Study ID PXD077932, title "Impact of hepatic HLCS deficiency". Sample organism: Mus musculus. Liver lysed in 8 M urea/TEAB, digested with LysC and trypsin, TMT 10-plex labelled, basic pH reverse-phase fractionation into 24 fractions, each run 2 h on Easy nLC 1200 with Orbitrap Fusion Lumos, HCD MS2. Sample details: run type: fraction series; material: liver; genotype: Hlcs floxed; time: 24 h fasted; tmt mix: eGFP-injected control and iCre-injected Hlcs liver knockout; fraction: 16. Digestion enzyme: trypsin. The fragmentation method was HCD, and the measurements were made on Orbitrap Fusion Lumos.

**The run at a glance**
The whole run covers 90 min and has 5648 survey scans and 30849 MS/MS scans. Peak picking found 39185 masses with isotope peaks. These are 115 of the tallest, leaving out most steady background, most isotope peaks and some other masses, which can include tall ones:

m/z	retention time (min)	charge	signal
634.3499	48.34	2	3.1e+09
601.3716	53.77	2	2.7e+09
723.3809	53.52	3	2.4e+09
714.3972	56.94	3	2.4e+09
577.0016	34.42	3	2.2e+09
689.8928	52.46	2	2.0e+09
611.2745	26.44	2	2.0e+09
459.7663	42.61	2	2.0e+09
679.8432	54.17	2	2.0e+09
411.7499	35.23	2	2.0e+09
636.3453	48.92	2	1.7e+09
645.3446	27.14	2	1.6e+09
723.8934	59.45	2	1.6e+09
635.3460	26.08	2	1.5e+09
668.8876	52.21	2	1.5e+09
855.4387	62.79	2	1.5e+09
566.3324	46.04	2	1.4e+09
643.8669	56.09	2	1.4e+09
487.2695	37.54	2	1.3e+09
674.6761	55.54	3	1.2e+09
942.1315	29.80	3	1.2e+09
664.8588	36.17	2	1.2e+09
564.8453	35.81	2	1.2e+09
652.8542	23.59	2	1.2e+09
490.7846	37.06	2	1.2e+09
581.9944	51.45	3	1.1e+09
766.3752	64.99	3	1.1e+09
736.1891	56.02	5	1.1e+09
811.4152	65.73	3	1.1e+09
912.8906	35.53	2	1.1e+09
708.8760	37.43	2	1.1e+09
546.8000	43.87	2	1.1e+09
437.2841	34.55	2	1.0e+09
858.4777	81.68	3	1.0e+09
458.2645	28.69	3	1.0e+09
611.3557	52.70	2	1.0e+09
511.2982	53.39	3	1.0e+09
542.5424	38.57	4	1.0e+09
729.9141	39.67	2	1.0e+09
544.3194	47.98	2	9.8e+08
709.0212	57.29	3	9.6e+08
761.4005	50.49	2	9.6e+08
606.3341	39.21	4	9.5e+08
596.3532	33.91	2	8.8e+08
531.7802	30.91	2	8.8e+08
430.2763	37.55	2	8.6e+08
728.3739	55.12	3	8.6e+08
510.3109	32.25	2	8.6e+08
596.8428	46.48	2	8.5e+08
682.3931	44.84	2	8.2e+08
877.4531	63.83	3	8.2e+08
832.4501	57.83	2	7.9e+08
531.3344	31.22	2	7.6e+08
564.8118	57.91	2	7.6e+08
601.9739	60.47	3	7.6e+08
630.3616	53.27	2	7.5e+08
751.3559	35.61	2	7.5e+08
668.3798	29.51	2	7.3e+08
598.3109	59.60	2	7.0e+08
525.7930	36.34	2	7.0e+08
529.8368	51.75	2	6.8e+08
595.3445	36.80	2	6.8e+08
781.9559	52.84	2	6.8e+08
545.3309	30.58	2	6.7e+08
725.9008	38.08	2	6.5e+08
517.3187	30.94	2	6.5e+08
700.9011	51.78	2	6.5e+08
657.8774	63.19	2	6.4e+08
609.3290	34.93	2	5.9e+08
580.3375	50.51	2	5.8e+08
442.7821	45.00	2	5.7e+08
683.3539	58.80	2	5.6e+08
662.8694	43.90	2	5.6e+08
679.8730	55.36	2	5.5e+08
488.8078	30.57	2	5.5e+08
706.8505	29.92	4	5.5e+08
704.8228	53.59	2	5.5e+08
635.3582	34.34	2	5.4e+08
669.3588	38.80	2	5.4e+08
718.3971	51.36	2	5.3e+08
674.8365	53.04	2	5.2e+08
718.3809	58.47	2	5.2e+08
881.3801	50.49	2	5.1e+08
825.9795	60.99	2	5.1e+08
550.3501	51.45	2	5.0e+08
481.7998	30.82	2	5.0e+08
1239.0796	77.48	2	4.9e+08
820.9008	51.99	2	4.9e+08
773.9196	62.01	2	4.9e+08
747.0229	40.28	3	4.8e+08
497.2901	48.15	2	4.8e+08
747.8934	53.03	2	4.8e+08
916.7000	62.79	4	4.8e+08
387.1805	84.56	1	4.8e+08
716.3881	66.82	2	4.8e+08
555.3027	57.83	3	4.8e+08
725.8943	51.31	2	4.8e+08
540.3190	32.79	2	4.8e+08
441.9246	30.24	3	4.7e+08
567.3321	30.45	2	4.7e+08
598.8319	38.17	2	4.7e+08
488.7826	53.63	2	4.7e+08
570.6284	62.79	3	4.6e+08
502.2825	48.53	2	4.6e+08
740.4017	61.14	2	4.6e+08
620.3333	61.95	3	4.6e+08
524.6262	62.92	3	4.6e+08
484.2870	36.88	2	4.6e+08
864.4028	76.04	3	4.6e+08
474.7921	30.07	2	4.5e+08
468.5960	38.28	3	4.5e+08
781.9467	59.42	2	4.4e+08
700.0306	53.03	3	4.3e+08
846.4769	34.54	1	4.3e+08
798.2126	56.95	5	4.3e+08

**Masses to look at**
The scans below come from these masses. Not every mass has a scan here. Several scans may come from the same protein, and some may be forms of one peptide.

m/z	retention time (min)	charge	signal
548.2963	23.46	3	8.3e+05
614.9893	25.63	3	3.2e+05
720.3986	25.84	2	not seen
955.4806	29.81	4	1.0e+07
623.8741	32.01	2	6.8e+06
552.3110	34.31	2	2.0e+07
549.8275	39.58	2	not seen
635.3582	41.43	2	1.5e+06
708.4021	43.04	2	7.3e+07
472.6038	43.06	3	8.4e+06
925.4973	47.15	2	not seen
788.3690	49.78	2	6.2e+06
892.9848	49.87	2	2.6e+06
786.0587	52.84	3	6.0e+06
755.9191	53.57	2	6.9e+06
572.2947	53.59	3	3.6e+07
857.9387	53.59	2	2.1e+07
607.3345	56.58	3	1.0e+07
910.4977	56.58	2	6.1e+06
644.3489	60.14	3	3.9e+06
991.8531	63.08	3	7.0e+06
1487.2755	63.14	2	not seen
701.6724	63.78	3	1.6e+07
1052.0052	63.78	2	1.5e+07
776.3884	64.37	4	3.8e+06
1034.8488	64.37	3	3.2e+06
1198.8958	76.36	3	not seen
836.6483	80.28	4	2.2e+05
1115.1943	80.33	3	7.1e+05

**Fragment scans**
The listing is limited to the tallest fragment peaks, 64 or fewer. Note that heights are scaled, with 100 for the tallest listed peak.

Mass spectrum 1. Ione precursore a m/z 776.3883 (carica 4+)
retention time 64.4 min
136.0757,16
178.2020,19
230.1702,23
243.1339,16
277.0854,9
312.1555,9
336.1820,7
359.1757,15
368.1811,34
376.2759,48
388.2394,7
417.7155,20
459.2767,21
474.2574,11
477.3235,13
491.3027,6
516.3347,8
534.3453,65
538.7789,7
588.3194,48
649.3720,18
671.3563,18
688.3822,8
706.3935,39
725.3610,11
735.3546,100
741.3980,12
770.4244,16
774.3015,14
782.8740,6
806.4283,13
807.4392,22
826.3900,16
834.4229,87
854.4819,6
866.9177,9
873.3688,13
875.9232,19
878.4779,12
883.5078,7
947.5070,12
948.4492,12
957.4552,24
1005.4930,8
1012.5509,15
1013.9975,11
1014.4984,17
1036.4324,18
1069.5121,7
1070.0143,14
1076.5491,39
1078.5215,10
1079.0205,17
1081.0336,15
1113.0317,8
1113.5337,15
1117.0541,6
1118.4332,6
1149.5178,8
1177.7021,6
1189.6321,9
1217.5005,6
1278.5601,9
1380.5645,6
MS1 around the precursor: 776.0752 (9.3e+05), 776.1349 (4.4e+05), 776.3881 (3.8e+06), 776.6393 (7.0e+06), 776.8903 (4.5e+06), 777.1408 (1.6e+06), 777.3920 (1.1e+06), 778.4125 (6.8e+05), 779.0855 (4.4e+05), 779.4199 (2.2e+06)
Suggested sequence: [+229.1629]-GTAEM[+15.9949]VLELYVSDREGNDATGDGTK[+229.1629] (99%)
Identified fragments: [(735.3546, "b5"), (834.4229, "b6"), (534.3453, "y3"), (588.3194, "b4"), (376.2759, "y1"), (1076.5491, "b8"), (706.3935, "y5"), (957.4552, "y16(2+)"), (230.1702, "tag ion"), (807.4392, "y6"), (459.2767, "b3"), (875.9232, "y15(2+)"), (671.3563, "b5-CH4SO"), (649.3720, "y4"), (1079.0205, "y18(2+) M+1"), (1014.4984, "y17(2+) M+1"), (770.4244, "b6-CH4SO"), (243.1339, "internal-LE"), (136.0757, "Imm-Y"), (826.3900, "y14(2+)"), (1012.5509, "b8-CH4SO"), (1113.5337, "b18(2+) M+1"), (1070.0143, "y18-NH3(2+)"), (477.3235, "y2"), (806.4283, "a6"), (947.5070, "b7"), (878.4779, "y7"), (948.4492, "y16-H2O(2+)"), (725.3610, "y12(2+)"), (1013.9975, "y17(2+)"), (1078.5215, "y18(2+)"), (277.0854, "internal-EM[+15.9949]"), (1189.6321, "b9"), (866.9177, "y15-H2O(2+)"), (516.3347, "y3-H2O"), (688.3822, "y5-H2O"), (1113.0317, "b18(2+)"), (1005.4930, "y17-NH3(2+)"), (388.2394, "b2"), (1069.5121, "y18-H2O(2+)"), (883.5078, "b7-CH4SO"), (782.8740, "y13(2+)")]

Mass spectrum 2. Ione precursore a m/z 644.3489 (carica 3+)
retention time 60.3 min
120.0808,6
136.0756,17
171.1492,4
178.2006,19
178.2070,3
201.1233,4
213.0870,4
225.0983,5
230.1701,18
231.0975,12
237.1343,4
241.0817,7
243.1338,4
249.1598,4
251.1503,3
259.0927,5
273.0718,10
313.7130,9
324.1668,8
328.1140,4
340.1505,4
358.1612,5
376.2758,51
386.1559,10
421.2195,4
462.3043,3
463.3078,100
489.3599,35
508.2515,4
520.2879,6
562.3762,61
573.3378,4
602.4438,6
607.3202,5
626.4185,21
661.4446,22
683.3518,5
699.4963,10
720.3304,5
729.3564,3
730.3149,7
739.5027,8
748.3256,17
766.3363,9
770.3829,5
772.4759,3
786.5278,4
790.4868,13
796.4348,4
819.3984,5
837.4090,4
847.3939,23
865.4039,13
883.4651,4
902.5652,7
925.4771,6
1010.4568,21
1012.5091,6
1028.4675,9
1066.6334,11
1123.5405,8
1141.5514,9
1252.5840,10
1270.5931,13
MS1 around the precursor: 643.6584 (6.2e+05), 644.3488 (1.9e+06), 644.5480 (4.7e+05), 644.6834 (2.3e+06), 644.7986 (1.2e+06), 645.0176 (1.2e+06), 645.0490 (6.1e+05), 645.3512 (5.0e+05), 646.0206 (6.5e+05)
Suggested sequence: EESPVSHVYLEVVSK[+229.1629] (99%)
Identified fragments: [(463.3078, "y2"), (562.3762, "y3"), (376.2758, "y1"), (847.3939, "b8-H2O"), (661.4446, "y4"), (1010.4568, "b9-H2O"), (230.1701, "tag ion"), (748.3256, "b7-H2O"), (136.0756, "Imm-Y"), (865.4039, "b8"), (1270.5931, "b11"), (790.4868, "y5"), (231.0975, "a2"), (1066.6334, "y7"), (1252.5840, "b11-H2O"), (1141.5514, "b10"), (1028.4675, "b9"), (766.3363, "b7"), (1123.5405, "b10-H2O"), (324.1668, "internal-VSH"), (241.0817, "b2-H2O"), (520.2879, "internal-PVSHV"), (259.0927, "b2"), (225.0983, "internal-SH"), (683.3518, "internal-PVSHVY"), (328.1140, "b3-H2O"), (243.1338, "internal-LE"), (421.2195, "internal-PVSH"), (837.4090, "a8"), (237.1343, "internal-HV"), (772.4759, "y5-H2O")]

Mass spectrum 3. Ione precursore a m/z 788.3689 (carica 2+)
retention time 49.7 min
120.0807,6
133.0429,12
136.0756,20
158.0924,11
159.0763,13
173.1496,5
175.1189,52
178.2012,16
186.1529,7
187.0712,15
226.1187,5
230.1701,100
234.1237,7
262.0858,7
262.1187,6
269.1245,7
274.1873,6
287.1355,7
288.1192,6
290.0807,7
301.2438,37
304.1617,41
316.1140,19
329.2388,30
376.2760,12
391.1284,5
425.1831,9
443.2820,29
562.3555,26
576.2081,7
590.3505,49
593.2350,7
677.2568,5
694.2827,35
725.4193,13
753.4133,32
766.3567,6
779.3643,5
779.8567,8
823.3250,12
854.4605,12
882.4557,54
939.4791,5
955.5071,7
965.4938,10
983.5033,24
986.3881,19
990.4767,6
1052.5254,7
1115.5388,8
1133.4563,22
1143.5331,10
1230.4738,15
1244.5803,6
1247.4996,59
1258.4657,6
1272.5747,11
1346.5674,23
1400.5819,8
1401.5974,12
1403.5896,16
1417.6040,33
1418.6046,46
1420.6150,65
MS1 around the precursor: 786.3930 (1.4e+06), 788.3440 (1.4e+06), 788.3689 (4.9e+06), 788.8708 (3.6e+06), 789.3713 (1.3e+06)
Suggested sequence: [+229.1629]-VNFYETC[+57.0215]EER (99%)
Identified fragments: [(230.1701, "tag ion"), (1247.4996, "y9"), (882.4557, "b5"), (175.1189, "y1"), (590.3505, "b3"), (304.1617, "y2"), (301.2438, "a1"), (694.2827, "y5"), (753.4133, "b4"), (329.2388, "b1"), (443.2820, "b2"), (562.3555, "a3"), (983.5033, "b6"), (1133.4563, "y8"), (136.0756, "Imm-Y"), (986.3881, "y7"), (1230.4738, "y9-NH3"), (725.4193, "a4"), (823.3250, "y6"), (854.4605, "a5"), (133.0429, "Imm-C(cam)"), (1272.5747, "b8"), (158.0924, "y1-NH3"), (1143.5331, "b7"), (965.4938, "b6-H2O"), (425.1831, "internal-NFY"), (779.8567, "prec-NH3(2+)"), (1115.5388, "a7"), (287.1355, "y2-NH3"), (593.2350, "y4"), (262.0858, "internal-TC[+57.0215]"), (234.1237, "internal-NF-CO"), (290.0807, "internal-C[+57.0215]E"), (576.2081, "y4-NH3"), (955.5071, "a6"), (262.1187, "internal-NF"), (120.0807, "Imm-F"), (1244.5803, "a8"), (779.3643, "prec-H2O(2+)"), (677.2568, "y5-NH3"), (391.1284, "internal-ETC[+57.0215]")]

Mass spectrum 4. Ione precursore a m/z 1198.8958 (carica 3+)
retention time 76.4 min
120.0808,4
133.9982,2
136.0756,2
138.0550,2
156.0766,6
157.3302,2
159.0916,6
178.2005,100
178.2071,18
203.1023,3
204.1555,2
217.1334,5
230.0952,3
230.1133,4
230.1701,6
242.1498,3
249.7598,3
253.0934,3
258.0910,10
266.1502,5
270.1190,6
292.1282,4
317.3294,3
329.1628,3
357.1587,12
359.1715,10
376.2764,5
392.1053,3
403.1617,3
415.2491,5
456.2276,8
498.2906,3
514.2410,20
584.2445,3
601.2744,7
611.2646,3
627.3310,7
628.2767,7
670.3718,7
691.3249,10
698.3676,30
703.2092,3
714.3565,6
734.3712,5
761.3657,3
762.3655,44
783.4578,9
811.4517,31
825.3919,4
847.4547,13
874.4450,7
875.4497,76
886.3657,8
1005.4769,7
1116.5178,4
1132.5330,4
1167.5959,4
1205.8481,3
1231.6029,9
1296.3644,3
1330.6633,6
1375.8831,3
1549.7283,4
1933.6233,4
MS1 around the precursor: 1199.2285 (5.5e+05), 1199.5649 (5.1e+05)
Suggested sequence: [+229.1629]-GQM[+15.9949]EAIPC[+57.0215]VVGDEEVWTSDIQYQLSPFNH (99%)
Identified fragments: [(875.4497, "b6"), (762.3655, "b5"), (811.4517, "b6-CH4SO"), (698.3676, "b5-CH4SO"), (514.2410, "y4"), (847.4547, "a6"), (357.1587, "internal-PC[+57.0215]V"), (691.3249, "b4"), (359.1715, "internal-C[+57.0215]VV"), (1231.6029, "b9"), (456.2276, "internal-PC[+57.0215]VV"), (1005.4769, "y8"), (601.2744, "y5"), (627.3310, "b4-CH4SO"), (628.2767, "internal-PC[+57.0215]VVGD"), (230.1701, "tag ion"), (159.0916, "Imm-W"), (714.3565, "y6"), (156.0766, "y1"), (270.1190, "y2"), (1330.6633, "b10"), (734.3712, "a5"), (415.2491, "b2"), (825.3919, "y7-NH3"), (1116.5178, "y9-NH3"), (1132.5330, "b8"), (1167.5959, "b9-CH4SO"), (120.0808, "Imm-F"), (1549.7283, "y13"), (584.2445, "y5-NH3"), (498.2906, "b3-CH4SO"), (253.0934, "y2-NH3"), (136.0756, "Imm-Y")]

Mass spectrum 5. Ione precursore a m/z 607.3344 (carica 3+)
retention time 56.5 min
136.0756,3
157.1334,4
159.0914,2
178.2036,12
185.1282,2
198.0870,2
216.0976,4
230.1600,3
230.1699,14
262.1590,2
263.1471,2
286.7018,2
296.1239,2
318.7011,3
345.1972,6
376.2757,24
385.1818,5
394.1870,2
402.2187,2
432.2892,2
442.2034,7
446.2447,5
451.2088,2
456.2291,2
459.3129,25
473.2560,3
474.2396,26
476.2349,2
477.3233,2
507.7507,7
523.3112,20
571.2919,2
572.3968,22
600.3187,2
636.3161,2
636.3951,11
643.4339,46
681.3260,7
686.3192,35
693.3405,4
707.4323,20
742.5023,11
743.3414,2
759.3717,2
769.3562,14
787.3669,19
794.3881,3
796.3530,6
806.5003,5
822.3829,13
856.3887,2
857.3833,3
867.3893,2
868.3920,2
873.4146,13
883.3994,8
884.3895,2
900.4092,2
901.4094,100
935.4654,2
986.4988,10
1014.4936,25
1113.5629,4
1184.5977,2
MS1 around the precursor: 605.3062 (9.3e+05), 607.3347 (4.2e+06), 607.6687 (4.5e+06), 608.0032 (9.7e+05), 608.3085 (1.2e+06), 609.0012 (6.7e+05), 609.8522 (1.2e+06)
Suggested sequence: [+229.1629]-DEPDTNLVALM[+15.9949]K[+229.1629] (99%)
Identified fragments: [(901.4094, "b6"), (643.4339, "y4-CH4SO"), (686.3192, "b4"), (474.2396, "b2"), (459.3129, "y2-CH4SO"), (1014.4936, "b7"), (376.2757, "y1"), (572.3968, "y3-CH4SO"), (523.3112, "y2"), (707.4323, "y4"), (787.3669, "b5"), (230.1699, "tag ion"), (769.3562, "b5-H2O"), (873.4146, "a6"), (636.3951, "y3"), (742.5023, "y5-CH4SO"), (986.4988, "a7"), (883.3994, "b6-H2O"), (345.1972, "b1"), (806.5003, "y5"), (446.2447, "a2"), (1113.5629, "b8"), (157.1334, "internal-AL-CO"), (216.0976, "internal-TN"), (318.7011, "y3(2+)"), (230.1600, "y2-CH4SO(2+)"), (262.1590, "y2(2+)"), (185.1282, "internal-AL"), (286.7018, "y3-CH4SO(2+)"), (884.3895, "b6-NH3"), (198.0870, "internal-TN-H2O"), (759.3717, "a5"), (1184.5977, "b9"), (571.2919, "b3"), (456.2291, "b2-H2O")]

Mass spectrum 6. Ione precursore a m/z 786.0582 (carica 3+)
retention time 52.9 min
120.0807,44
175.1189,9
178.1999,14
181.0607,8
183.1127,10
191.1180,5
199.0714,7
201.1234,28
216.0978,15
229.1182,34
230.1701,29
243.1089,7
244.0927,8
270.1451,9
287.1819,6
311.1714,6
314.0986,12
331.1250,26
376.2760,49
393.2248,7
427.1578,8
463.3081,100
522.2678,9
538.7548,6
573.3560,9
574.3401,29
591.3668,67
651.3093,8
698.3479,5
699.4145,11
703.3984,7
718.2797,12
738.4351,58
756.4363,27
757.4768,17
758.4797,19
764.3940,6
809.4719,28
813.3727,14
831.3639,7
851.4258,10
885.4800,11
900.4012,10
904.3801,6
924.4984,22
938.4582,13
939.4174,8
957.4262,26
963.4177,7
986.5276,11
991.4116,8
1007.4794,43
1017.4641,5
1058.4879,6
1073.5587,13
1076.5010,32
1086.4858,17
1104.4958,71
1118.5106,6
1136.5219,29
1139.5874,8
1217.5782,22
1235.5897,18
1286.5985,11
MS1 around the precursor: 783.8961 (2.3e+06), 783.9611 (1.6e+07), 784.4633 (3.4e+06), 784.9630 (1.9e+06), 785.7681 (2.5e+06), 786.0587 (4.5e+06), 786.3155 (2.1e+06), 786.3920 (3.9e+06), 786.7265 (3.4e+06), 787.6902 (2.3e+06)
Suggested sequence: LSSVSSHDSGFISQDAFQSK[+229.1629] (99%)
Identified fragments: [(463.3081, "y2"), (1104.4958, "b11"), (591.3668, "y3"), (738.4351, "y4"), (376.2760, "y1"), (120.0807, "Imm-F"), (1076.5010, "a11"), (230.1701, "tag ion"), (574.3401, "y3-NH3"), (809.4719, "y5"), (201.1234, "b2"), (957.4262, "b10"), (331.1250, "internal-SQD"), (924.4984, "y6"), (1217.5782, "b12"), (1086.4858, "b11-H2O"), (216.0978, "internal-SQ"), (813.3727, "b8"), (1286.5985, "b13-H2O"), (183.1127, "b2-H2O"), (900.4012, "b9"), (270.1451, "b3-H2O"), (573.3560, "y3-H2O"), (1139.5874, "y8"), (939.4174, "b10-H2O"), (427.1578, "internal-SSHD"), (244.0927, "internal-QD"), (287.1819, "y3-H2O(2+)"), (698.3479, "b7")]

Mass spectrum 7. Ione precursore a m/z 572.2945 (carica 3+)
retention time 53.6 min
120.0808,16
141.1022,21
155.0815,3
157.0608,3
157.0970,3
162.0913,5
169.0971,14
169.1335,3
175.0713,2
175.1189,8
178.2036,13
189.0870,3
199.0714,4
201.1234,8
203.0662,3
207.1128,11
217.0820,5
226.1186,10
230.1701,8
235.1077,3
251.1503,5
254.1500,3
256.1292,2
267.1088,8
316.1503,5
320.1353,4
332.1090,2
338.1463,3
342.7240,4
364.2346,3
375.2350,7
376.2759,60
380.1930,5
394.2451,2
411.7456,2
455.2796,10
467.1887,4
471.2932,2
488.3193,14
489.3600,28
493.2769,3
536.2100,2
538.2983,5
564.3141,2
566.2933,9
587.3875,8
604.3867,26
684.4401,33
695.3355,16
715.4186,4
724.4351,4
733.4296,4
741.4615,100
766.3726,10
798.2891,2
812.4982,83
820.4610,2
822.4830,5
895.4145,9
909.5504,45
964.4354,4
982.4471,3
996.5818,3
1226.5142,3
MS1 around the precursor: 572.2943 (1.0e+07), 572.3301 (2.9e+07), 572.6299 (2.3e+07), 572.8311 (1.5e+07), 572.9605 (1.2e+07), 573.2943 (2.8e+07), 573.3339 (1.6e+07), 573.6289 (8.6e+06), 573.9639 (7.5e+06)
Suggested sequence: SDILHEAESEDLK[+229.1629] (99%)
Identified fragments: [(376.2759, "y1"), (489.3600, "y2"), (604.3867, "y3"), (695.3355, "b6"), (766.3726, "b7"), (895.4145, "b8"), (566.2933, "b5"), (230.1701, "tag ion"), (538.2983, "a5"), (316.1503, "b3"), (380.1930, "internal-LHE"), (964.4354, "b9-H2O"), (467.1887, "internal-HEAE"), (320.1353, "internal-HEA-H2O"), (715.4186, "y4-H2O"), (733.4296, "y4"), (364.2346, "internal-ILH"), (203.0662, "b2"), (1226.5142, "b11"), (982.4471, "b9"), (493.2769, "internal-ILHE"), (338.1463, "internal-HEA"), (175.0713, "a2"), (820.4610, "y5"), (332.1090, "internal-SED")]

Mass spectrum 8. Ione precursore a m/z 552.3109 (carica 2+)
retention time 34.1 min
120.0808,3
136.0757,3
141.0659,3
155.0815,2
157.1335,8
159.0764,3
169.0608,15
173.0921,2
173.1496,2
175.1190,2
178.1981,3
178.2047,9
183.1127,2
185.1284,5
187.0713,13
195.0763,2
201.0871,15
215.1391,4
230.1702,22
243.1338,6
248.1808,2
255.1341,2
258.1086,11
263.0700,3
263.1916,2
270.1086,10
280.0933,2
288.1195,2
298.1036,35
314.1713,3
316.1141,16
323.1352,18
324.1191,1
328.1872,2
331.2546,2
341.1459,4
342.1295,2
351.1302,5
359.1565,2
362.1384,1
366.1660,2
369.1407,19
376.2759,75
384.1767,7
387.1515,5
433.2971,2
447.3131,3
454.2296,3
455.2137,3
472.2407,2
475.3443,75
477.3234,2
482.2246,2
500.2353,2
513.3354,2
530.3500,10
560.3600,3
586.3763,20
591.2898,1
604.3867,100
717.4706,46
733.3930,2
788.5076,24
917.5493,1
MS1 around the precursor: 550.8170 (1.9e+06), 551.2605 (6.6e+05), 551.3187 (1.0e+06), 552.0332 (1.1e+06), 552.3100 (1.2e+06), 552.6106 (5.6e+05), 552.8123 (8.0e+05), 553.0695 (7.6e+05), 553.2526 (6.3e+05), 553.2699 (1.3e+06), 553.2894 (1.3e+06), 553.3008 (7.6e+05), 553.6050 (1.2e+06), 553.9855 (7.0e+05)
Suggested sequence: EGEALEVK[+229.1629] (99%)
Identified fragments: [(604.3867, "y3"), (376.2759, "y1"), (475.3443, "y2"), (717.4706, "y4"), (298.1036, "b3-H2O"), (788.5076, "y5"), (230.1702, "tag ion"), (586.3763, "y3-H2O"), (369.1407, "b4-H2O"), (316.1141, "b3"), (169.0608, "b2-H2O"), (201.0871, "internal-EA"), (187.0713, "b2"), (258.1086, "internal-GEA"), (157.1335, "internal-AL-CO"), (243.1338, "internal-LE"), (185.1284, "internal-AL"), (387.1515, "b4"), (215.1391, "internal-LE-CO"), (314.1713, "internal-EAL"), (159.0764, "a2"), (472.2407, "a5"), (288.1195, "a3"), (359.1565, "a4"), (500.2353, "b5"), (482.2246, "b5-H2O"), (173.0921, "internal-EA-CO"), (917.5493, "y6")]

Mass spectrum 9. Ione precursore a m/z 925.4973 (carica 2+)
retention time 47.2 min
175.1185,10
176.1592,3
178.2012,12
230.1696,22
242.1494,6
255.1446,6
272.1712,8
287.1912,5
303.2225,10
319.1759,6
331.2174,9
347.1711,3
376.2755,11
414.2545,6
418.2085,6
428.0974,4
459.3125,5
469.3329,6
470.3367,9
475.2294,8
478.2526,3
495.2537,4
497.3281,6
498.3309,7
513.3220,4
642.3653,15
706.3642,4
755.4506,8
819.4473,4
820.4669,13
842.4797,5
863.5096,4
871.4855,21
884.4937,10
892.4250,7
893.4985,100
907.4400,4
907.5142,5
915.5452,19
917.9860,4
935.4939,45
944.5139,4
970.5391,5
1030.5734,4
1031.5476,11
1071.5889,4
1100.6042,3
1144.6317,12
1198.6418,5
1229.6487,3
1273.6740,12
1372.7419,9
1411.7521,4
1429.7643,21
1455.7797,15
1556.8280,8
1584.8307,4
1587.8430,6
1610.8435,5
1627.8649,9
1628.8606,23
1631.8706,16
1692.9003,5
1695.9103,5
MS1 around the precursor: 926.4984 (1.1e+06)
Suggested sequence: [+229.1629]-TM[+15.9949]VELSQTQTLTPR (99%)
Identified fragments: [(893.4985, "prec-CH4SO(2+)"), (230.1696, "tag ion"), (1455.7797, "y13-CH4SO"), (642.3653, "b4-CH4SO"), (1273.6740, "y11"), (1144.6317, "y10"), (1031.5476, "y9"), (175.1185, "y1"), (303.2225, "a1"), (1372.7419, "y12"), (331.2174, "b1"), (272.1712, "y2"), (755.4506, "b5-CH4SO"), (414.2545, "b2-CH4SO"), (255.1446, "y2-NH3"), (970.5391, "b7-CH4SO"), (842.4797, "b6-CH4SO"), (819.4473, "b5"), (706.3642, "b4"), (513.3220, "b3-CH4SO"), (944.5139, "y8"), (1071.5889, "b8-CH4SO"), (478.2526, "b2")]

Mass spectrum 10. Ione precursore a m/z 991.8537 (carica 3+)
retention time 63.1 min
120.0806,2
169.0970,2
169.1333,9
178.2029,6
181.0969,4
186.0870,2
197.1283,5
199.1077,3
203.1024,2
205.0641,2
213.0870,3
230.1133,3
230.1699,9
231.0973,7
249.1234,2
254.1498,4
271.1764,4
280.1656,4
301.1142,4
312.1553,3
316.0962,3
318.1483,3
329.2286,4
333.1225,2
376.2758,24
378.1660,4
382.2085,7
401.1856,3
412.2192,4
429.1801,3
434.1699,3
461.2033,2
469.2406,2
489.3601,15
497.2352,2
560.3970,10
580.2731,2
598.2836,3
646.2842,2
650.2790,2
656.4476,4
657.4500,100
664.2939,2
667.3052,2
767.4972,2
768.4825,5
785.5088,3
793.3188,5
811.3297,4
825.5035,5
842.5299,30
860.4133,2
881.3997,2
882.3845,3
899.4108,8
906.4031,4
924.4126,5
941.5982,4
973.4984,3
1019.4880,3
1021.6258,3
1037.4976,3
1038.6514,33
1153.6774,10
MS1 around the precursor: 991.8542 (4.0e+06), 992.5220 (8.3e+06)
Suggested sequence: TEFTQGM[+15.9949]ILPTVNGESVDPVGQPALK[+229.1629] (99%)
Identified fragments: [(657.4500, "y4"), (1038.6514, "y8"), (842.5299, "y6"), (376.2758, "y1"), (489.3601, "y2"), (1153.6774, "y9"), (560.3970, "y3"), (169.1333, "internal-PV-CO"), (230.1699, "tag ion"), (382.2085, "internal-PVGQ"), (231.0973, "b2"), (197.1283, "internal-PV"), (768.4825, "y5-NH3"), (793.3188, "b7-H2O"), (825.5035, "y6-NH3"), (924.4126, "b8"), (941.5982, "y7"), (412.2192, "internal-PTVN"), (811.3297, "b7"), (329.2286, "y4(2+)"), (181.0969, "internal-PT-H2O"), (906.4031, "b8-H2O"), (254.1498, "internal-PVG"), (378.1660, "b3"), (301.1142, "internal-NGE"), (1037.4976, "b9"), (318.1483, "internal-GM[+15.9949]I"), (598.2836, "internal-PTVNGE"), (199.1077, "internal-PT"), (1019.4880, "b9-H2O"), (785.5088, "y5"), (973.4984, "b9-CH4SO"), (1021.6258, "y8-NH3"), (312.1553, "internal-VDP"), (434.1699, "internal-TQGM[+15.9949]"), (230.1133, "internal-TQ"), (213.0870, "b2-H2O"), (664.2939, "b6"), (860.4133, "b8-CH4SO"), (333.1225, "internal-QGM[+15.9949]"), (186.0870, "internal-QG"), (203.1024, "a2"), (120.0806, "Imm-F"), (646.2842, "b6-H2O"), (169.0970, "internal-PA"), (205.0641, "internal-GM[+15.9949]"), (469.2406, "internal-PTVNG"), (461.2033, "b4-H2O"), (249.1234, "internal-FT")]

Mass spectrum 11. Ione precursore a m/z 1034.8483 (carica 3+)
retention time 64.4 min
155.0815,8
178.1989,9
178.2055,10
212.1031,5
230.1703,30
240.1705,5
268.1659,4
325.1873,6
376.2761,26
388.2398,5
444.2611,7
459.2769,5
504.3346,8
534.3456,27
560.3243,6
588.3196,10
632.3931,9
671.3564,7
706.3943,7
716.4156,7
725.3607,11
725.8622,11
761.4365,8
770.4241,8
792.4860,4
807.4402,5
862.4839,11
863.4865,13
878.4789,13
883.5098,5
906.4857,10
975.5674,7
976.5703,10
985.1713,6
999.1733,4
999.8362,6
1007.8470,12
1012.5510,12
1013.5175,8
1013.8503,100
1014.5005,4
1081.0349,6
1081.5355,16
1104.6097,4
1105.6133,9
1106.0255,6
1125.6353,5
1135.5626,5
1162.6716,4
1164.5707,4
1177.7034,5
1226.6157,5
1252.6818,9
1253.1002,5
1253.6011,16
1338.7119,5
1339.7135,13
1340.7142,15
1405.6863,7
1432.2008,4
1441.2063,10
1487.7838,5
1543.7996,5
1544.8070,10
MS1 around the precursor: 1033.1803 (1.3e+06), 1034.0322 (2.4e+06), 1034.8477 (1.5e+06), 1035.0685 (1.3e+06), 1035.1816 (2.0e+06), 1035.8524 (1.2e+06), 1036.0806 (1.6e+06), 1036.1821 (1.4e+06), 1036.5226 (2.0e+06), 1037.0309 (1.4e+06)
The same neutral mass as scan 1, in a different charge state and at about the same time. The peaks in common include scan 1's b3, b4, y1, y3, y5, y6, y7 and y12(2+).
Suggested sequence: [+229.1629]-GTAEM[+15.9949]VLELYVSDREGNDATGDGTK[+229.1629] (90%)
Identified fragments: [(230.1703, "tag ion"), (534.3456, "y3"), (376.2761, "y1"), (878.4789, "y7"), (1012.5510, "b8-CH4SO"), (725.8622, "y12(2+) M+1"), (725.3607, "y12(2+)"), (588.3196, "b4"), (770.4241, "b6-CH4SO"), (1013.5175, "prec-CH4SO(3+)"), (671.3564, "b5-CH4SO"), (706.3943, "y5"), (560.3243, "a4"), (325.1873, "y4(2+)"), (883.5098, "b7-CH4SO"), (388.2398, "b2"), (1125.6353, "b9-CH4SO"), (807.4402, "y6"), (459.2769, "b3"), (1164.5707, "y10")]

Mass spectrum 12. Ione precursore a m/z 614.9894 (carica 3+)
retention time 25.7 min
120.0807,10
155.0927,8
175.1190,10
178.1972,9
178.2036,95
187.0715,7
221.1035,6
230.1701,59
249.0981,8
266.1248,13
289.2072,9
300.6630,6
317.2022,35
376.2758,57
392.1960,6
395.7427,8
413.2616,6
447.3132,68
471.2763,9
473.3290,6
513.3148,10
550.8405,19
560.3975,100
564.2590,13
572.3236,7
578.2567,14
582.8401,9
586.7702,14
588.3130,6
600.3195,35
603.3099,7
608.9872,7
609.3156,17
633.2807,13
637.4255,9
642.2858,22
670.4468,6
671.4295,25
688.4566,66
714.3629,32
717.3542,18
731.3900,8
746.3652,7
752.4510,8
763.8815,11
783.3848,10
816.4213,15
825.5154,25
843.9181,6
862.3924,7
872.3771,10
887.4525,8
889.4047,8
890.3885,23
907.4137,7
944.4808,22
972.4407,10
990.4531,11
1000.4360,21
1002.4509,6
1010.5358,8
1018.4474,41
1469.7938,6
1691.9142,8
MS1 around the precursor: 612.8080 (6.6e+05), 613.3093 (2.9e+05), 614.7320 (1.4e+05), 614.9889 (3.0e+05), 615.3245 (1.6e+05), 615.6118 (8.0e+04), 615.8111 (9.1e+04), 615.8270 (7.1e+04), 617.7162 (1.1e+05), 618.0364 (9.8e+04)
Suggested sequence: not identified

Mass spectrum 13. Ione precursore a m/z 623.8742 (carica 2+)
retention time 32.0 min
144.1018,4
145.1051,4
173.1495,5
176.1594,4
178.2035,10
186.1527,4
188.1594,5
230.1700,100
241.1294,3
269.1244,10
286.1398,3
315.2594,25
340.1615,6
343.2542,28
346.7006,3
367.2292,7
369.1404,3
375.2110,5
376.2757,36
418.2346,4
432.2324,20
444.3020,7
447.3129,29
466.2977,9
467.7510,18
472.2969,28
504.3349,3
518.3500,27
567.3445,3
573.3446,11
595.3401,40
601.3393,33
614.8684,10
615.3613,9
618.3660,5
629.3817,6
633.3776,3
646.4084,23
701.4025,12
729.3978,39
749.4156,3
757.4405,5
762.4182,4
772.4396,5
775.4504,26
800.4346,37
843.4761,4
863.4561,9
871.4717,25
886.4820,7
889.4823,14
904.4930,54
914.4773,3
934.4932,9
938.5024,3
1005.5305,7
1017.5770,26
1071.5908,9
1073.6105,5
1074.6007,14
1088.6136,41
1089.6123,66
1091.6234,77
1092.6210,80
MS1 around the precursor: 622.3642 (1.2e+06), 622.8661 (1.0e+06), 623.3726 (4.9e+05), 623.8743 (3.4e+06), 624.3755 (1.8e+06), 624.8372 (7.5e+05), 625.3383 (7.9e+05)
Suggested sequence: [+229.1629]-IEEQAAK[+229.1629] (99%)
Identified fragments: [(230.1700, "tag ion"), (904.4930, "y6"), (729.3978, "b4"), (800.4346, "b5"), (376.2757, "y1"), (601.3393, "b3"), (447.3129, "y2"), (472.2969, "b2"), (343.2542, "b1"), (518.3500, "y3"), (775.4504, "y5"), (871.4717, "b6"), (315.2594, "a1"), (646.4084, "y4"), (701.4025, "a4"), (573.3446, "a3"), (614.8684, "prec-H2O(2+)"), (615.3613, "prec-NH3(2+)"), (886.4820, "y6-H2O"), (444.3020, "a2"), (629.3817, "y4-NH3"), (772.4396, "a5"), (757.4405, "y5-H2O"), (843.4761, "a6")]

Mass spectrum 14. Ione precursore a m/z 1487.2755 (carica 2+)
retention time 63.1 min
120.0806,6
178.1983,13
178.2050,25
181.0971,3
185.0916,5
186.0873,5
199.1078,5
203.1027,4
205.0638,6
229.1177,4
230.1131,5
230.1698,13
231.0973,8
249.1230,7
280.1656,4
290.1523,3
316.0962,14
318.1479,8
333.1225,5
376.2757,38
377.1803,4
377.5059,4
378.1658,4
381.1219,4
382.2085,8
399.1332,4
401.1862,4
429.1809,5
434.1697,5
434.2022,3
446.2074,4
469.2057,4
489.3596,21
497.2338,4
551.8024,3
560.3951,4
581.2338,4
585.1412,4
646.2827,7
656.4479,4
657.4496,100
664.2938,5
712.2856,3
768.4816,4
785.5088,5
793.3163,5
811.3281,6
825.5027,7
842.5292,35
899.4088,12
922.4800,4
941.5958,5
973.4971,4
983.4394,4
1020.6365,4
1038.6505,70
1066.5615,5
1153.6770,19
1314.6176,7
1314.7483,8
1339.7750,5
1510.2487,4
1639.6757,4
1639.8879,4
The same neutral mass as scan 10, in a different charge state and at about the same time. Shared peaks include that scan's y2, y3, y4, y5, y6, y7, y8 and y9.
Suggested sequence: TEFTQGM[+15.9949]ILPTVNGESVDPVGQPALK[+229.1629] (99%)
Identified fragments: [(657.4496, "y4"), (1038.6505, "y8"), (376.2757, "y1"), (842.5292, "y6"), (489.3596, "y2"), (1153.6770, "y9"), (230.1698, "tag ion"), (231.0973, "b2"), (382.2085, "internal-PVGQ"), (318.1479, "internal-GM[+15.9949]I"), (646.2827, "b6-H2O"), (825.5027, "y6-NH3"), (249.1230, "internal-FT"), (205.0638, "internal-GM[+15.9949]"), (811.3281, "b7"), (120.0806, "Imm-F"), (664.2938, "b6"), (793.3163, "b7-H2O"), (941.5958, "y7"), (186.0873, "internal-QG"), (785.5088, "y5"), (434.1697, "internal-TQGM[+15.9949]"), (333.1225, "internal-QGM[+15.9949]"), (1339.7750, "y11"), (199.1078, "internal-PT"), (230.1131, "internal-TQ"), (203.1027, "a2"), (1639.8879, "y14"), (378.1658, "b3"), (377.1803, "internal-FTQ"), (768.4816, "y5-NH3"), (560.3951, "y3"), (973.4971, "b9-CH4SO"), (446.2074, "internal-QGM[+15.9949]I"), (434.2022, "internal-FTQG"), (181.0971, "internal-PT-H2O")]

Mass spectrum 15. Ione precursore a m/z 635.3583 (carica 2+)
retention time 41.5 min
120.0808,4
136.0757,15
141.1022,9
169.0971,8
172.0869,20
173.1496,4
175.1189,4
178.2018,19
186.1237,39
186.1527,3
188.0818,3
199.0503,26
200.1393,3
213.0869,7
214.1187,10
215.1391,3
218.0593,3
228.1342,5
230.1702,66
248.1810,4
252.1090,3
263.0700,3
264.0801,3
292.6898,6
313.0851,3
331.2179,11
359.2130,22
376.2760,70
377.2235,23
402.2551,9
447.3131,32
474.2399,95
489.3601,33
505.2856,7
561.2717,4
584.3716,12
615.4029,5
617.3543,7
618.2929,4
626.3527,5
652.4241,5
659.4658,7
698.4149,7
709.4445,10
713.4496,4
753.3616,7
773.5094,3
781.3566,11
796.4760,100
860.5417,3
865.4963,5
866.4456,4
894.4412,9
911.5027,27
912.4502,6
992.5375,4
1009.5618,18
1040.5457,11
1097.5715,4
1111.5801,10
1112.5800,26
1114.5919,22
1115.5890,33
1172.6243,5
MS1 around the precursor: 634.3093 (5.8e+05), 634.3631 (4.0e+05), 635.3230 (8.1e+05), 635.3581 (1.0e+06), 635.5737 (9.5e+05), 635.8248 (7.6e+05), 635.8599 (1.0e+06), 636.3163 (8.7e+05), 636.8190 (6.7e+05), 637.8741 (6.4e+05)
Suggested sequence: [+229.1629]-EN[+0.9840]SGYLK[+229.1629] (99%)
Identified fragments: [(796.4760, "y5"), (474.2399, "b2"), (376.2760, "y1"), (230.1702, "tag ion"), (489.3601, "y2"), (911.5027, "y6"), (359.2130, "b1"), (136.0757, "Imm-Y"), (331.2179, "a1"), (781.3566, "b5"), (709.4445, "y4"), (894.4412, "b6"), (753.3616, "a5"), (626.3527, "prec-H2O(2+)"), (652.4241, "y3"), (561.2717, "b3"), (866.4456, "a6"), (618.2929, "b4")]

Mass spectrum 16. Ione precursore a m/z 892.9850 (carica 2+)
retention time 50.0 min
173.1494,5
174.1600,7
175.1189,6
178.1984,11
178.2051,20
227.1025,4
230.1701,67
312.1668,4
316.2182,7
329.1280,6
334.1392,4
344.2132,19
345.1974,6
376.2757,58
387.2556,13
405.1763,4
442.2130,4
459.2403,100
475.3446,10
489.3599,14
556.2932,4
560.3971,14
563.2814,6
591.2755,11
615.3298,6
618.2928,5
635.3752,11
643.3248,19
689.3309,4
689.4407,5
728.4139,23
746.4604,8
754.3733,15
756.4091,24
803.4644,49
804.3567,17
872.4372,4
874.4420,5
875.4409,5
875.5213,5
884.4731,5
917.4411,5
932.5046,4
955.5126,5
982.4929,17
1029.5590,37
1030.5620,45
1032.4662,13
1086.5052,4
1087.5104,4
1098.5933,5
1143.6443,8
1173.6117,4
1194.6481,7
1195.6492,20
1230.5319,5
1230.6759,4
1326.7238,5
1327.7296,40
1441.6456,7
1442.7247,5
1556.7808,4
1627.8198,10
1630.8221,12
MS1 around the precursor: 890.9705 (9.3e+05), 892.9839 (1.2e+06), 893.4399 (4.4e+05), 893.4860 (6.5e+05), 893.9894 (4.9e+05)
Suggested sequence: [+229.1629]-NDPSLPEPAC[+57.0215]VK[+229.1629] (99%)
Identified fragments: [(459.2403, "b2"), (230.1701, "tag ion"), (376.2757, "y1"), (803.4644, "y5"), (1030.5620, "y7 M+1"), (1029.5590, "y7"), (756.4091, "b5"), (728.4139, "a5"), (344.2132, "b1"), (643.3248, "b4"), (635.3752, "y3"), (475.3446, "y2"), (316.2182, "a1"), (615.3298, "a4"), (329.1280, "internal-PAC[+57.0215]"), (884.4731, "prec-NH3(2+)"), (1326.7238, "y10"), (932.5046, "y6"), (556.2932, "b3"), (227.1025, "internal-PE"), (442.2130, "b2-NH3")]

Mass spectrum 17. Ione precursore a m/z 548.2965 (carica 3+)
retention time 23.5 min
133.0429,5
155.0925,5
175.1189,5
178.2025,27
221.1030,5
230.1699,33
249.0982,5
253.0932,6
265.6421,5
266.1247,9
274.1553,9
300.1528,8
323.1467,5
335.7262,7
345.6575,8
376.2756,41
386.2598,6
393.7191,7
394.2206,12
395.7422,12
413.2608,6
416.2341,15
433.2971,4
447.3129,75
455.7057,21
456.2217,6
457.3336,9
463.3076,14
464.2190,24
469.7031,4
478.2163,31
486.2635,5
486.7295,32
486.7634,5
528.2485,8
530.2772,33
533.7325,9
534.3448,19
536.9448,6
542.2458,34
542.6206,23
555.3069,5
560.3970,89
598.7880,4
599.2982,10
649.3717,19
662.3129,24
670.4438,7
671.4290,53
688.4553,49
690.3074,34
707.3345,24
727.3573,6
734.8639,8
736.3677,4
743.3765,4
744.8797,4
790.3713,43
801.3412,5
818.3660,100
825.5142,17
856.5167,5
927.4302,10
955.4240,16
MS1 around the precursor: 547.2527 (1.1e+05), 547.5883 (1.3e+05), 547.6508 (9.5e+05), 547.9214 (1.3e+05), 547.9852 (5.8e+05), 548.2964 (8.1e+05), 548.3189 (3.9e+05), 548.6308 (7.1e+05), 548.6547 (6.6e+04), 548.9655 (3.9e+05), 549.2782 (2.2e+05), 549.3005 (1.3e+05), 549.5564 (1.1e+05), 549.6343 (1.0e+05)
Suggested sequence: [+229.1629]-GENC[+57.0215]QHQLAK[+229.1629] (99%)
Identified fragments: [(818.3660, "b5"), (560.3970, "y3"), (447.3129, "y2"), (671.4290, "y4-NH3"), (688.4553, "y4"), (790.3713, "a5"), (376.2756, "y1"), (690.3074, "b4"), (542.2458, "b7(2+)"), (530.2772, "b3"), (230.1699, "tag ion"), (478.2163, "b6(2+)"), (662.3129, "a4"), (542.6206, "prec-NH3(3+)"), (825.5142, "y5"), (955.4240, "b6"), (416.2341, "b2"), (927.4302, "a6"), (266.1247, "internal-QH"), (533.7325, "b7-NH3(2+)"), (670.4438, "y4-H2O"), (413.2608, "y5(2+)"), (801.3412, "b5-NH3"), (133.0429, "Imm-C(cam)"), (469.7031, "b6-NH3(2+)"), (598.7880, "b8(2+)")]

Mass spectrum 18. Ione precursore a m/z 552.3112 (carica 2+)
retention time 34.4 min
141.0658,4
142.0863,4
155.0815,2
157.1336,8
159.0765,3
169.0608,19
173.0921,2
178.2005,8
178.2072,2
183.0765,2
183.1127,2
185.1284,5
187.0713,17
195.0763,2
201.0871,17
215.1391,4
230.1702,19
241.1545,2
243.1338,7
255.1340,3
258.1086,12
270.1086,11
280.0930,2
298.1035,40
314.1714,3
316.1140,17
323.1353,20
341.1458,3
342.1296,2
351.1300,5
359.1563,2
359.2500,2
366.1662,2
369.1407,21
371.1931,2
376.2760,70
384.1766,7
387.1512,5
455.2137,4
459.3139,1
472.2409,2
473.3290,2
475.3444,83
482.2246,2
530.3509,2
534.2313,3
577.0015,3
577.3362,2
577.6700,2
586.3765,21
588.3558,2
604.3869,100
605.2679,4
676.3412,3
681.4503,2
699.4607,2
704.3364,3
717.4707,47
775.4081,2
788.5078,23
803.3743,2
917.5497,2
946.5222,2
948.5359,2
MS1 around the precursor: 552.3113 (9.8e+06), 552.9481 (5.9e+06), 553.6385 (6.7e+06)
The same precursor as scan 8 and at about the same time. The peaks in common include that scan's b3, b4, y1, y2, y3, y4, y5 and y6.
Suggested sequence: EGEALEVK[+229.1629] (99%)
Identified fragments: [(604.3869, "y3"), (475.3444, "y2"), (376.2760, "y1"), (717.4707, "y4"), (298.1035, "b3-H2O"), (788.5078, "y5"), (369.1407, "b4-H2O"), (586.3765, "y3-H2O"), (230.1702, "tag ion"), (169.0608, "b2-H2O"), (316.1140, "b3"), (201.0871, "internal-EA"), (187.0713, "b2"), (258.1086, "internal-GEA"), (157.1336, "internal-AL-CO"), (243.1338, "internal-LE"), (185.1284, "internal-AL"), (387.1512, "b4"), (215.1391, "internal-LE-CO"), (314.1714, "internal-EAL"), (159.0765, "a2"), (359.2500, "y1-NH3"), (183.0765, "internal-EA-H2O"), (699.4607, "y4-H2O"), (482.2246, "b5-H2O"), (917.5497, "y6"), (173.0921, "internal-EA-CO"), (371.1931, "internal-GEAL"), (359.1563, "a4")]

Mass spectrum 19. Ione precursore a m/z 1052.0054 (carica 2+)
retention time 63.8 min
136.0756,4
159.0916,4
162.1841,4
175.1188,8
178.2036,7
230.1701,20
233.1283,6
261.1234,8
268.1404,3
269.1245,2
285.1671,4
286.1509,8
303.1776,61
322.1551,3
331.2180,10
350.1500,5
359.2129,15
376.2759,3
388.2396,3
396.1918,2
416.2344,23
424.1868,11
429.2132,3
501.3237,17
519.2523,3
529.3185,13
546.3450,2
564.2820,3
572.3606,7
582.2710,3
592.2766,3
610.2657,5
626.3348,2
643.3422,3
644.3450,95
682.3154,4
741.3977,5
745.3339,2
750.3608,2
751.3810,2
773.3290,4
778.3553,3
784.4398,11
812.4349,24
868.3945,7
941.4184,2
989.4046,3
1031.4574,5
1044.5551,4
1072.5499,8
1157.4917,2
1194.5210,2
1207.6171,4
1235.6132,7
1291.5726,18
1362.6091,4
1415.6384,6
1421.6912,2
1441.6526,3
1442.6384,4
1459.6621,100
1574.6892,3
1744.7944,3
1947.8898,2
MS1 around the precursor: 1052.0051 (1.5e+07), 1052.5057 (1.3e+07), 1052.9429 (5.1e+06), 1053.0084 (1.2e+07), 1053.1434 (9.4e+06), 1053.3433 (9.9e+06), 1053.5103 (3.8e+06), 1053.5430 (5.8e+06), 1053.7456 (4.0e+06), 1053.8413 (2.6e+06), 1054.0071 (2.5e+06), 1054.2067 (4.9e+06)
Suggested sequence: [+229.1629]-EGIDPAPYYWYTDQR (99%)
Identified fragments: [(1459.6621, "y11"), (644.3450, "b4"), (303.1776, "y2"), (812.4349, "b6"), (416.2344, "b2"), (230.1701, "tag ion"), (1291.5726, "y9"), (501.3237, "a3"), (359.2129, "b1"), (529.3185, "b3"), (784.4398, "a6"), (424.1868, "internal-PYY"), (331.2180, "a1"), (261.1234, "internal-PY"), (286.1509, "y2-NH3"), (175.1188, "y1"), (1072.5499, "b8"), (868.3945, "y6"), (1235.6132, "b9"), (233.1283, "internal-PY-CO"), (741.3977, "b5"), (610.2657, "internal-PYYW"), (350.1500, "internal-YW"), (1031.4574, "y7"), (159.0916, "Imm-W"), (136.0756, "Imm-Y"), (1207.6171, "a9"), (773.3290, "internal-PYYWY"), (1044.5551, "a8"), (1362.6091, "y10"), (1442.6384, "y11-NH3"), (285.1671, "y2-H2O"), (682.3154, "y5"), (1441.6526, "y11-H2O"), (1574.6892, "y12"), (592.2766, "internal-PAPYY"), (388.2396, "a2"), (1744.7944, "y14"), (322.1551, "internal-YW-CO"), (429.2132, "internal-PAPY"), (519.2523, "y4"), (778.3553, "internal-PAPYYW"), (1194.5210, "y8"), (626.3348, "b4-H2O"), (1421.6912, "b10")]

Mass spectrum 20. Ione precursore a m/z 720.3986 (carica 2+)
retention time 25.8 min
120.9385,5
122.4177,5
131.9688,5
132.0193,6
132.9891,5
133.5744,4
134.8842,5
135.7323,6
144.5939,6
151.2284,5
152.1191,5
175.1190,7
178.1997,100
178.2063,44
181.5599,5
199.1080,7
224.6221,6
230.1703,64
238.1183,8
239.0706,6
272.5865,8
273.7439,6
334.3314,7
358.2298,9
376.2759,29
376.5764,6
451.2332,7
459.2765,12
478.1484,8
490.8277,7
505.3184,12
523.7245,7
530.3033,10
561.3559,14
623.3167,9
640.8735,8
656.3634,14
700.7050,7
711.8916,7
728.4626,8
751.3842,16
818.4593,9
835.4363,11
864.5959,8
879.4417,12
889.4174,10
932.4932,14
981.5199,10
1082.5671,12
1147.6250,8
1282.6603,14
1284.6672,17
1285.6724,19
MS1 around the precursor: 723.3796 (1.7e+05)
Suggested sequence: [+229.1629]-QTYEQANK[+229.1629] (99%)
Identified fragments: [(230.1703, "tag ion"), (376.2759, "y1"), (751.3842, "b4"), (561.3559, "y3"), (459.2765, "b2"), (1082.5671, "y7"), (879.4417, "b5"), (981.5199, "y6"), (818.4593, "y5"), (358.2298, "b1"), (711.8916, "prec-NH3(2+)")]

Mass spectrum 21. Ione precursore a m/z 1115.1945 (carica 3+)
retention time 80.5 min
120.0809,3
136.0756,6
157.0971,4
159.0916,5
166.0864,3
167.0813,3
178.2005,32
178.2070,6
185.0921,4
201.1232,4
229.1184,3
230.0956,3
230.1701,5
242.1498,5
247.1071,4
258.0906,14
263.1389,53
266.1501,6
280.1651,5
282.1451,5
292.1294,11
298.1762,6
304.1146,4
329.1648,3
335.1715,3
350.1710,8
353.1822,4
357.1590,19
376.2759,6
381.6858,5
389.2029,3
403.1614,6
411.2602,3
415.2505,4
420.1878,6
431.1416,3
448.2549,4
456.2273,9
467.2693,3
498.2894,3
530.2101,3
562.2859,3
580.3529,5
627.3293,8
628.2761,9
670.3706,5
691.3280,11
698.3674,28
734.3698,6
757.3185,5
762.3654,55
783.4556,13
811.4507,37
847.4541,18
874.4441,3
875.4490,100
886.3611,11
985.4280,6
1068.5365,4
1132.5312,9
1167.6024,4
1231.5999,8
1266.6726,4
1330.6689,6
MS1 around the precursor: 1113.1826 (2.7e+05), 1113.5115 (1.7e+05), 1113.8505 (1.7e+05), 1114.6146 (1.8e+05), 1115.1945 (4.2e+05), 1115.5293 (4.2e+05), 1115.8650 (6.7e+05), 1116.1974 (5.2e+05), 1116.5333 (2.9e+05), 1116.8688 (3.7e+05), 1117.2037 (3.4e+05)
Against scan 4, the neutral mass is about 251.10 Da lighter. The peaks in common include that scan's b2, b4, b5, b6, b8, b9 and b10. Shifted by that mass: scan 4's y4 to 263.1389 (y2 here), y5 to 350.1710 (y3 here).
Suggested sequence: [+229.1629]-GQM[+15.9949]EAIPC[+57.0215]VVGDEEVWTSDIQYQLSPF (90%)
Identified fragments: [(875.4490, "b6"), (762.3654, "b5"), (263.1389, "y2"), (811.4507, "b6-CH4SO"), (698.3674, "b5-CH4SO"), (357.1590, "internal-PC[+57.0215]V"), (847.4541, "a6"), (258.0906, "internal-PC[+57.0215]"), (292.1294, "internal-QY"), (691.3280, "b4"), (1132.5312, "b8"), (628.2761, "internal-PC[+57.0215]VVGD"), (456.2273, "internal-PC[+57.0215]VV"), (1231.5999, "b9"), (350.1710, "y3"), (627.3293, "b4-CH4SO"), (1330.6689, "b10"), (298.1762, "internal-LSP"), (136.0756, "Imm-Y"), (420.1878, "internal-QYQ"), (734.3698, "a5"), (242.1498, "internal-IQ"), (230.1701, "tag ion"), (159.0916, "Imm-W"), (280.1651, "internal-LSP-H2O"), (415.2505, "b2"), (185.0921, "internal-SP"), (304.1146, "internal-TSD"), (1167.6024, "b9-CH4SO"), (201.1232, "internal-LS"), (1266.6726, "b10-CH4SO"), (1068.5365, "b8-CH4SO"), (157.0971, "internal-VG"), (498.2894, "b3-CH4SO"), (120.0809, "Imm-F"), (562.2859, "b3"), (229.1184, "internal-EV"), (431.1416, "internal-GDEE"), (167.0813, "internal-SP-H2O"), (230.0956, "internal-PC[+57.0215]-CO"), (166.0864, "y1")]

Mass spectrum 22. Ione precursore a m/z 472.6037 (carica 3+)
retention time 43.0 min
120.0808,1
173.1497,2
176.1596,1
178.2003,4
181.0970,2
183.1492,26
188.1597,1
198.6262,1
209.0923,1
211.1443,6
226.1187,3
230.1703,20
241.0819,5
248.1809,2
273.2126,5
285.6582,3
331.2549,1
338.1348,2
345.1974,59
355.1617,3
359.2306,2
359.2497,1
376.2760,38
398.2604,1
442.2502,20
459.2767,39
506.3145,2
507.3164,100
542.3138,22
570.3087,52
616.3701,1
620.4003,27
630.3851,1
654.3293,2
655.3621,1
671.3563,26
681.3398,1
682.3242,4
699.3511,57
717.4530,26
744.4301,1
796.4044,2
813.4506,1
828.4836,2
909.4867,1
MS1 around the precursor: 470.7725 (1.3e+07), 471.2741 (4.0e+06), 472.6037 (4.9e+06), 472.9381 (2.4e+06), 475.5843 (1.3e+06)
Suggested sequence: [+229.1629]-DPQEPIMK[+229.1629] (99%)
Identified fragments: [(507.3164, "y2"), (345.1974, "b1"), (699.3511, "b4"), (570.3087, "b3"), (376.2760, "y1"), (620.4003, "y3"), (671.3563, "a4"), (717.4530, "y4"), (183.1492, "internal-PI-CO"), (542.3138, "a3"), (230.1703, "tag ion"), (442.2502, "b2"), (211.1443, "internal-PI"), (682.3242, "b4-NH3"), (226.1187, "internal-PQ"), (355.1617, "internal-PQE"), (828.4836, "y5-H2O"), (796.4044, "b5"), (359.2306, "y4(2+)"), (359.2497, "y1-NH3"), (681.3398, "b4-H2O"), (909.4867, "b6")]

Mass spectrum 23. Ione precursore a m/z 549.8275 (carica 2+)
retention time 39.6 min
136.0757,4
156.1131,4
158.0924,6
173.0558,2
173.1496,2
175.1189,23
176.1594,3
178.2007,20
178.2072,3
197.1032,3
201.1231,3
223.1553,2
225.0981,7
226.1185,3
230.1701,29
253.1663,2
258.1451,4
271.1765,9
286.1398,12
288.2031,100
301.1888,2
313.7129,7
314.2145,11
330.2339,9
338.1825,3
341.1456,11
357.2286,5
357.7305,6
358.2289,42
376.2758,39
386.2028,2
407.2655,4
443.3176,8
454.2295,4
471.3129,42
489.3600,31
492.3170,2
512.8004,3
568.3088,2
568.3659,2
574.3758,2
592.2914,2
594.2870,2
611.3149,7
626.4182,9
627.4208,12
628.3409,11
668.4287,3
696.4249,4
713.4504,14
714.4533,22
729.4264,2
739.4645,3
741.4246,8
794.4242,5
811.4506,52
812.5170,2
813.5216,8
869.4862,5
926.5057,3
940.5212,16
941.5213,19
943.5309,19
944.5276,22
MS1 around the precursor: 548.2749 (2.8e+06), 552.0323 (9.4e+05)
Suggested sequence: [+229.1629]-QLPQDLR (99%)
Identified fragments: [(288.2031, "y2"), (811.4506, "b5"), (358.2289, "b1"), (471.3129, "b2"), (230.1701, "tag ion"), (175.1189, "y1"), (341.1456, "internal-PQD"), (628.3409, "y5"), (330.2339, "a1"), (271.1765, "y2-NH3"), (443.3176, "a2"), (741.4246, "y6"), (611.3149, "y5-NH3"), (158.0924, "y1-NH3"), (794.4242, "b5-NH3"), (454.2295, "internal-LPQD"), (696.4249, "b4"), (668.4287, "a4"), (226.1185, "internal-PQ"), (568.3659, "b3"), (386.2028, "y3-NH3")]

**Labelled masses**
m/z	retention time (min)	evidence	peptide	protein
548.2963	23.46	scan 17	[+229.1629]-GENC[+57.0215]QHQLAK[+229.1629]	Ttc38
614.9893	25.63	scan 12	unknown	-
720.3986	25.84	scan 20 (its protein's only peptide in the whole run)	[+229.1629]-QTYEQANK[+229.1629]	Dlg3 (rests on one peptide)
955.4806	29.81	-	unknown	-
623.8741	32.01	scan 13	[+229.1629]-IEEQAAK[+229.1629]	C5
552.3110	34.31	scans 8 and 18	EGEALEVK[+229.1629]	Tomm70
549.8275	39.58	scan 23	[+229.1629]-QLPQDLR	Echdc3
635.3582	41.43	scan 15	[+229.1629]-EN[+0.9840]SGYLK[+229.1629]	Tomm70
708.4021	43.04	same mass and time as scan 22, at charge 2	[+229.1629]-DPQEPIMK[+229.1629]	Aldh4a1
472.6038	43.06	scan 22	[+229.1629]-DPQEPIMK[+229.1629]	Aldh4a1
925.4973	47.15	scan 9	[+229.1629]-TM[+15.9949]VELSQTQTLTPR	Ttc38
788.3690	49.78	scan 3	[+229.1629]-VNFYETC[+57.0215]EER	C5
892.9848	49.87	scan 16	[+229.1629]-NDPSLPEPAC[+57.0215]VK[+229.1629]	Nars1
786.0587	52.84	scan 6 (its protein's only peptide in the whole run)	LSSVSSHDSGFISQDAFQSK[+229.1629]	Mtss1 (rests on one peptide)
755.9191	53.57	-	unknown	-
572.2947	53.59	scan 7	SDILHEAESEDLK[+229.1629]	Echdc3
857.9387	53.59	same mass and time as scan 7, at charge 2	SDILHEAESEDLK[+229.1629]	Echdc3
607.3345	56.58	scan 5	[+229.1629]-DEPDTNLVALM[+15.9949]K[+229.1629]	Ahsa1
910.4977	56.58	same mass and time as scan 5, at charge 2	[+229.1629]-DEPDTNLVALM[+15.9949]K[+229.1629]	Ahsa1
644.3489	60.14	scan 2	EESPVSHVYLEVVSK[+229.1629]	C5
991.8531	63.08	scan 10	TEFTQGM[+15.9949]ILPTVNGESVDPVGQPALK[+229.1629]	Ahsa1
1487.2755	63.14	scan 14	TEFTQGM[+15.9949]ILPTVNGESVDPVGQPALK[+229.1629]	Ahsa1
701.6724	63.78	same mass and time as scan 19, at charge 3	[+229.1629]-EGIDPAPYYWYTDQR	Nars1
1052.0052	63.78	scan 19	[+229.1629]-EGIDPAPYYWYTDQR	Nars1
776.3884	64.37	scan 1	[+229.1629]-GTAEM[+15.9949]VLELYVSDREGNDATGDGTK[+229.1629]	a variant or close relative of Nars1
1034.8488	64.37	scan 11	[+229.1629]-GTAEM[+15.9949]VLELYVSDREGNDATGDGTK[+229.1629]	a variant or close relative of Nars1
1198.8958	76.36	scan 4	[+229.1629]-GQM[+15.9949]EAIPC[+57.0215]VVGDEEVWTSDIQYQLSPFNH	Aldh4a1
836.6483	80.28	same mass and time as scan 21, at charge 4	[+229.1629]-GQM[+15.9949]EAIPC[+57.0215]VVGDEEVWTSDIQYQLSPF	Aldh4a1
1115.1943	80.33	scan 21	[+229.1629]-GQM[+15.9949]EAIPC[+57.0215]VVGDEEVWTSDIQYQLSPF	Aldh4a1

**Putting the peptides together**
- Scans 1, 11, 16 and 19: 3 peptides of Asparagine--tRNA ligase, cytoplasmic (Nars1, Q8BP47) or of its close relatives.
- Scans 2, 3 and 13: 3 peptides of Complement C5 (C5, P06684). These scans cover residues 95-109, 687-693 and 709-718 of its 1680 residues.
- Scans 4, 21 and 22: 3 peptides of Delta-1-pyrroline-5-carboxylate dehydrogenase, mitochondrial (Aldh4a1, Q8CHT0). These scans cover residues 58-86 and 437-444 of its 562 residues.
- Scans 5, 10 and 14: 2 peptides of Activator of 90 kDa heat shock protein ATPase homolog 1 (Ahsa1, Q8BK64). These scans cover residues 126-137 and 157-182 of its 338 residues.
- Scans 7 and 23: 2 peptides of Enoyl-CoA hydratase domain-containing protein 3, mitochondrial (Echdc3, Q9D7J9). These scans cover residues 80-92 and 258-264 of its 300 residues.
- Scans 8, 15 and 18: 2 peptides of Mitochondrial import receptor subunit TOM70 (Tomm70, Q9CZW5). These scans cover residues 289-303 of its 611 residues.
- Scans 9 and 17: 2 peptides of Tetratricopeptide repeat protein 38 (Ttc38, A3KMP2). These scans cover residues 91-104 and 360-369 of its 465 residues.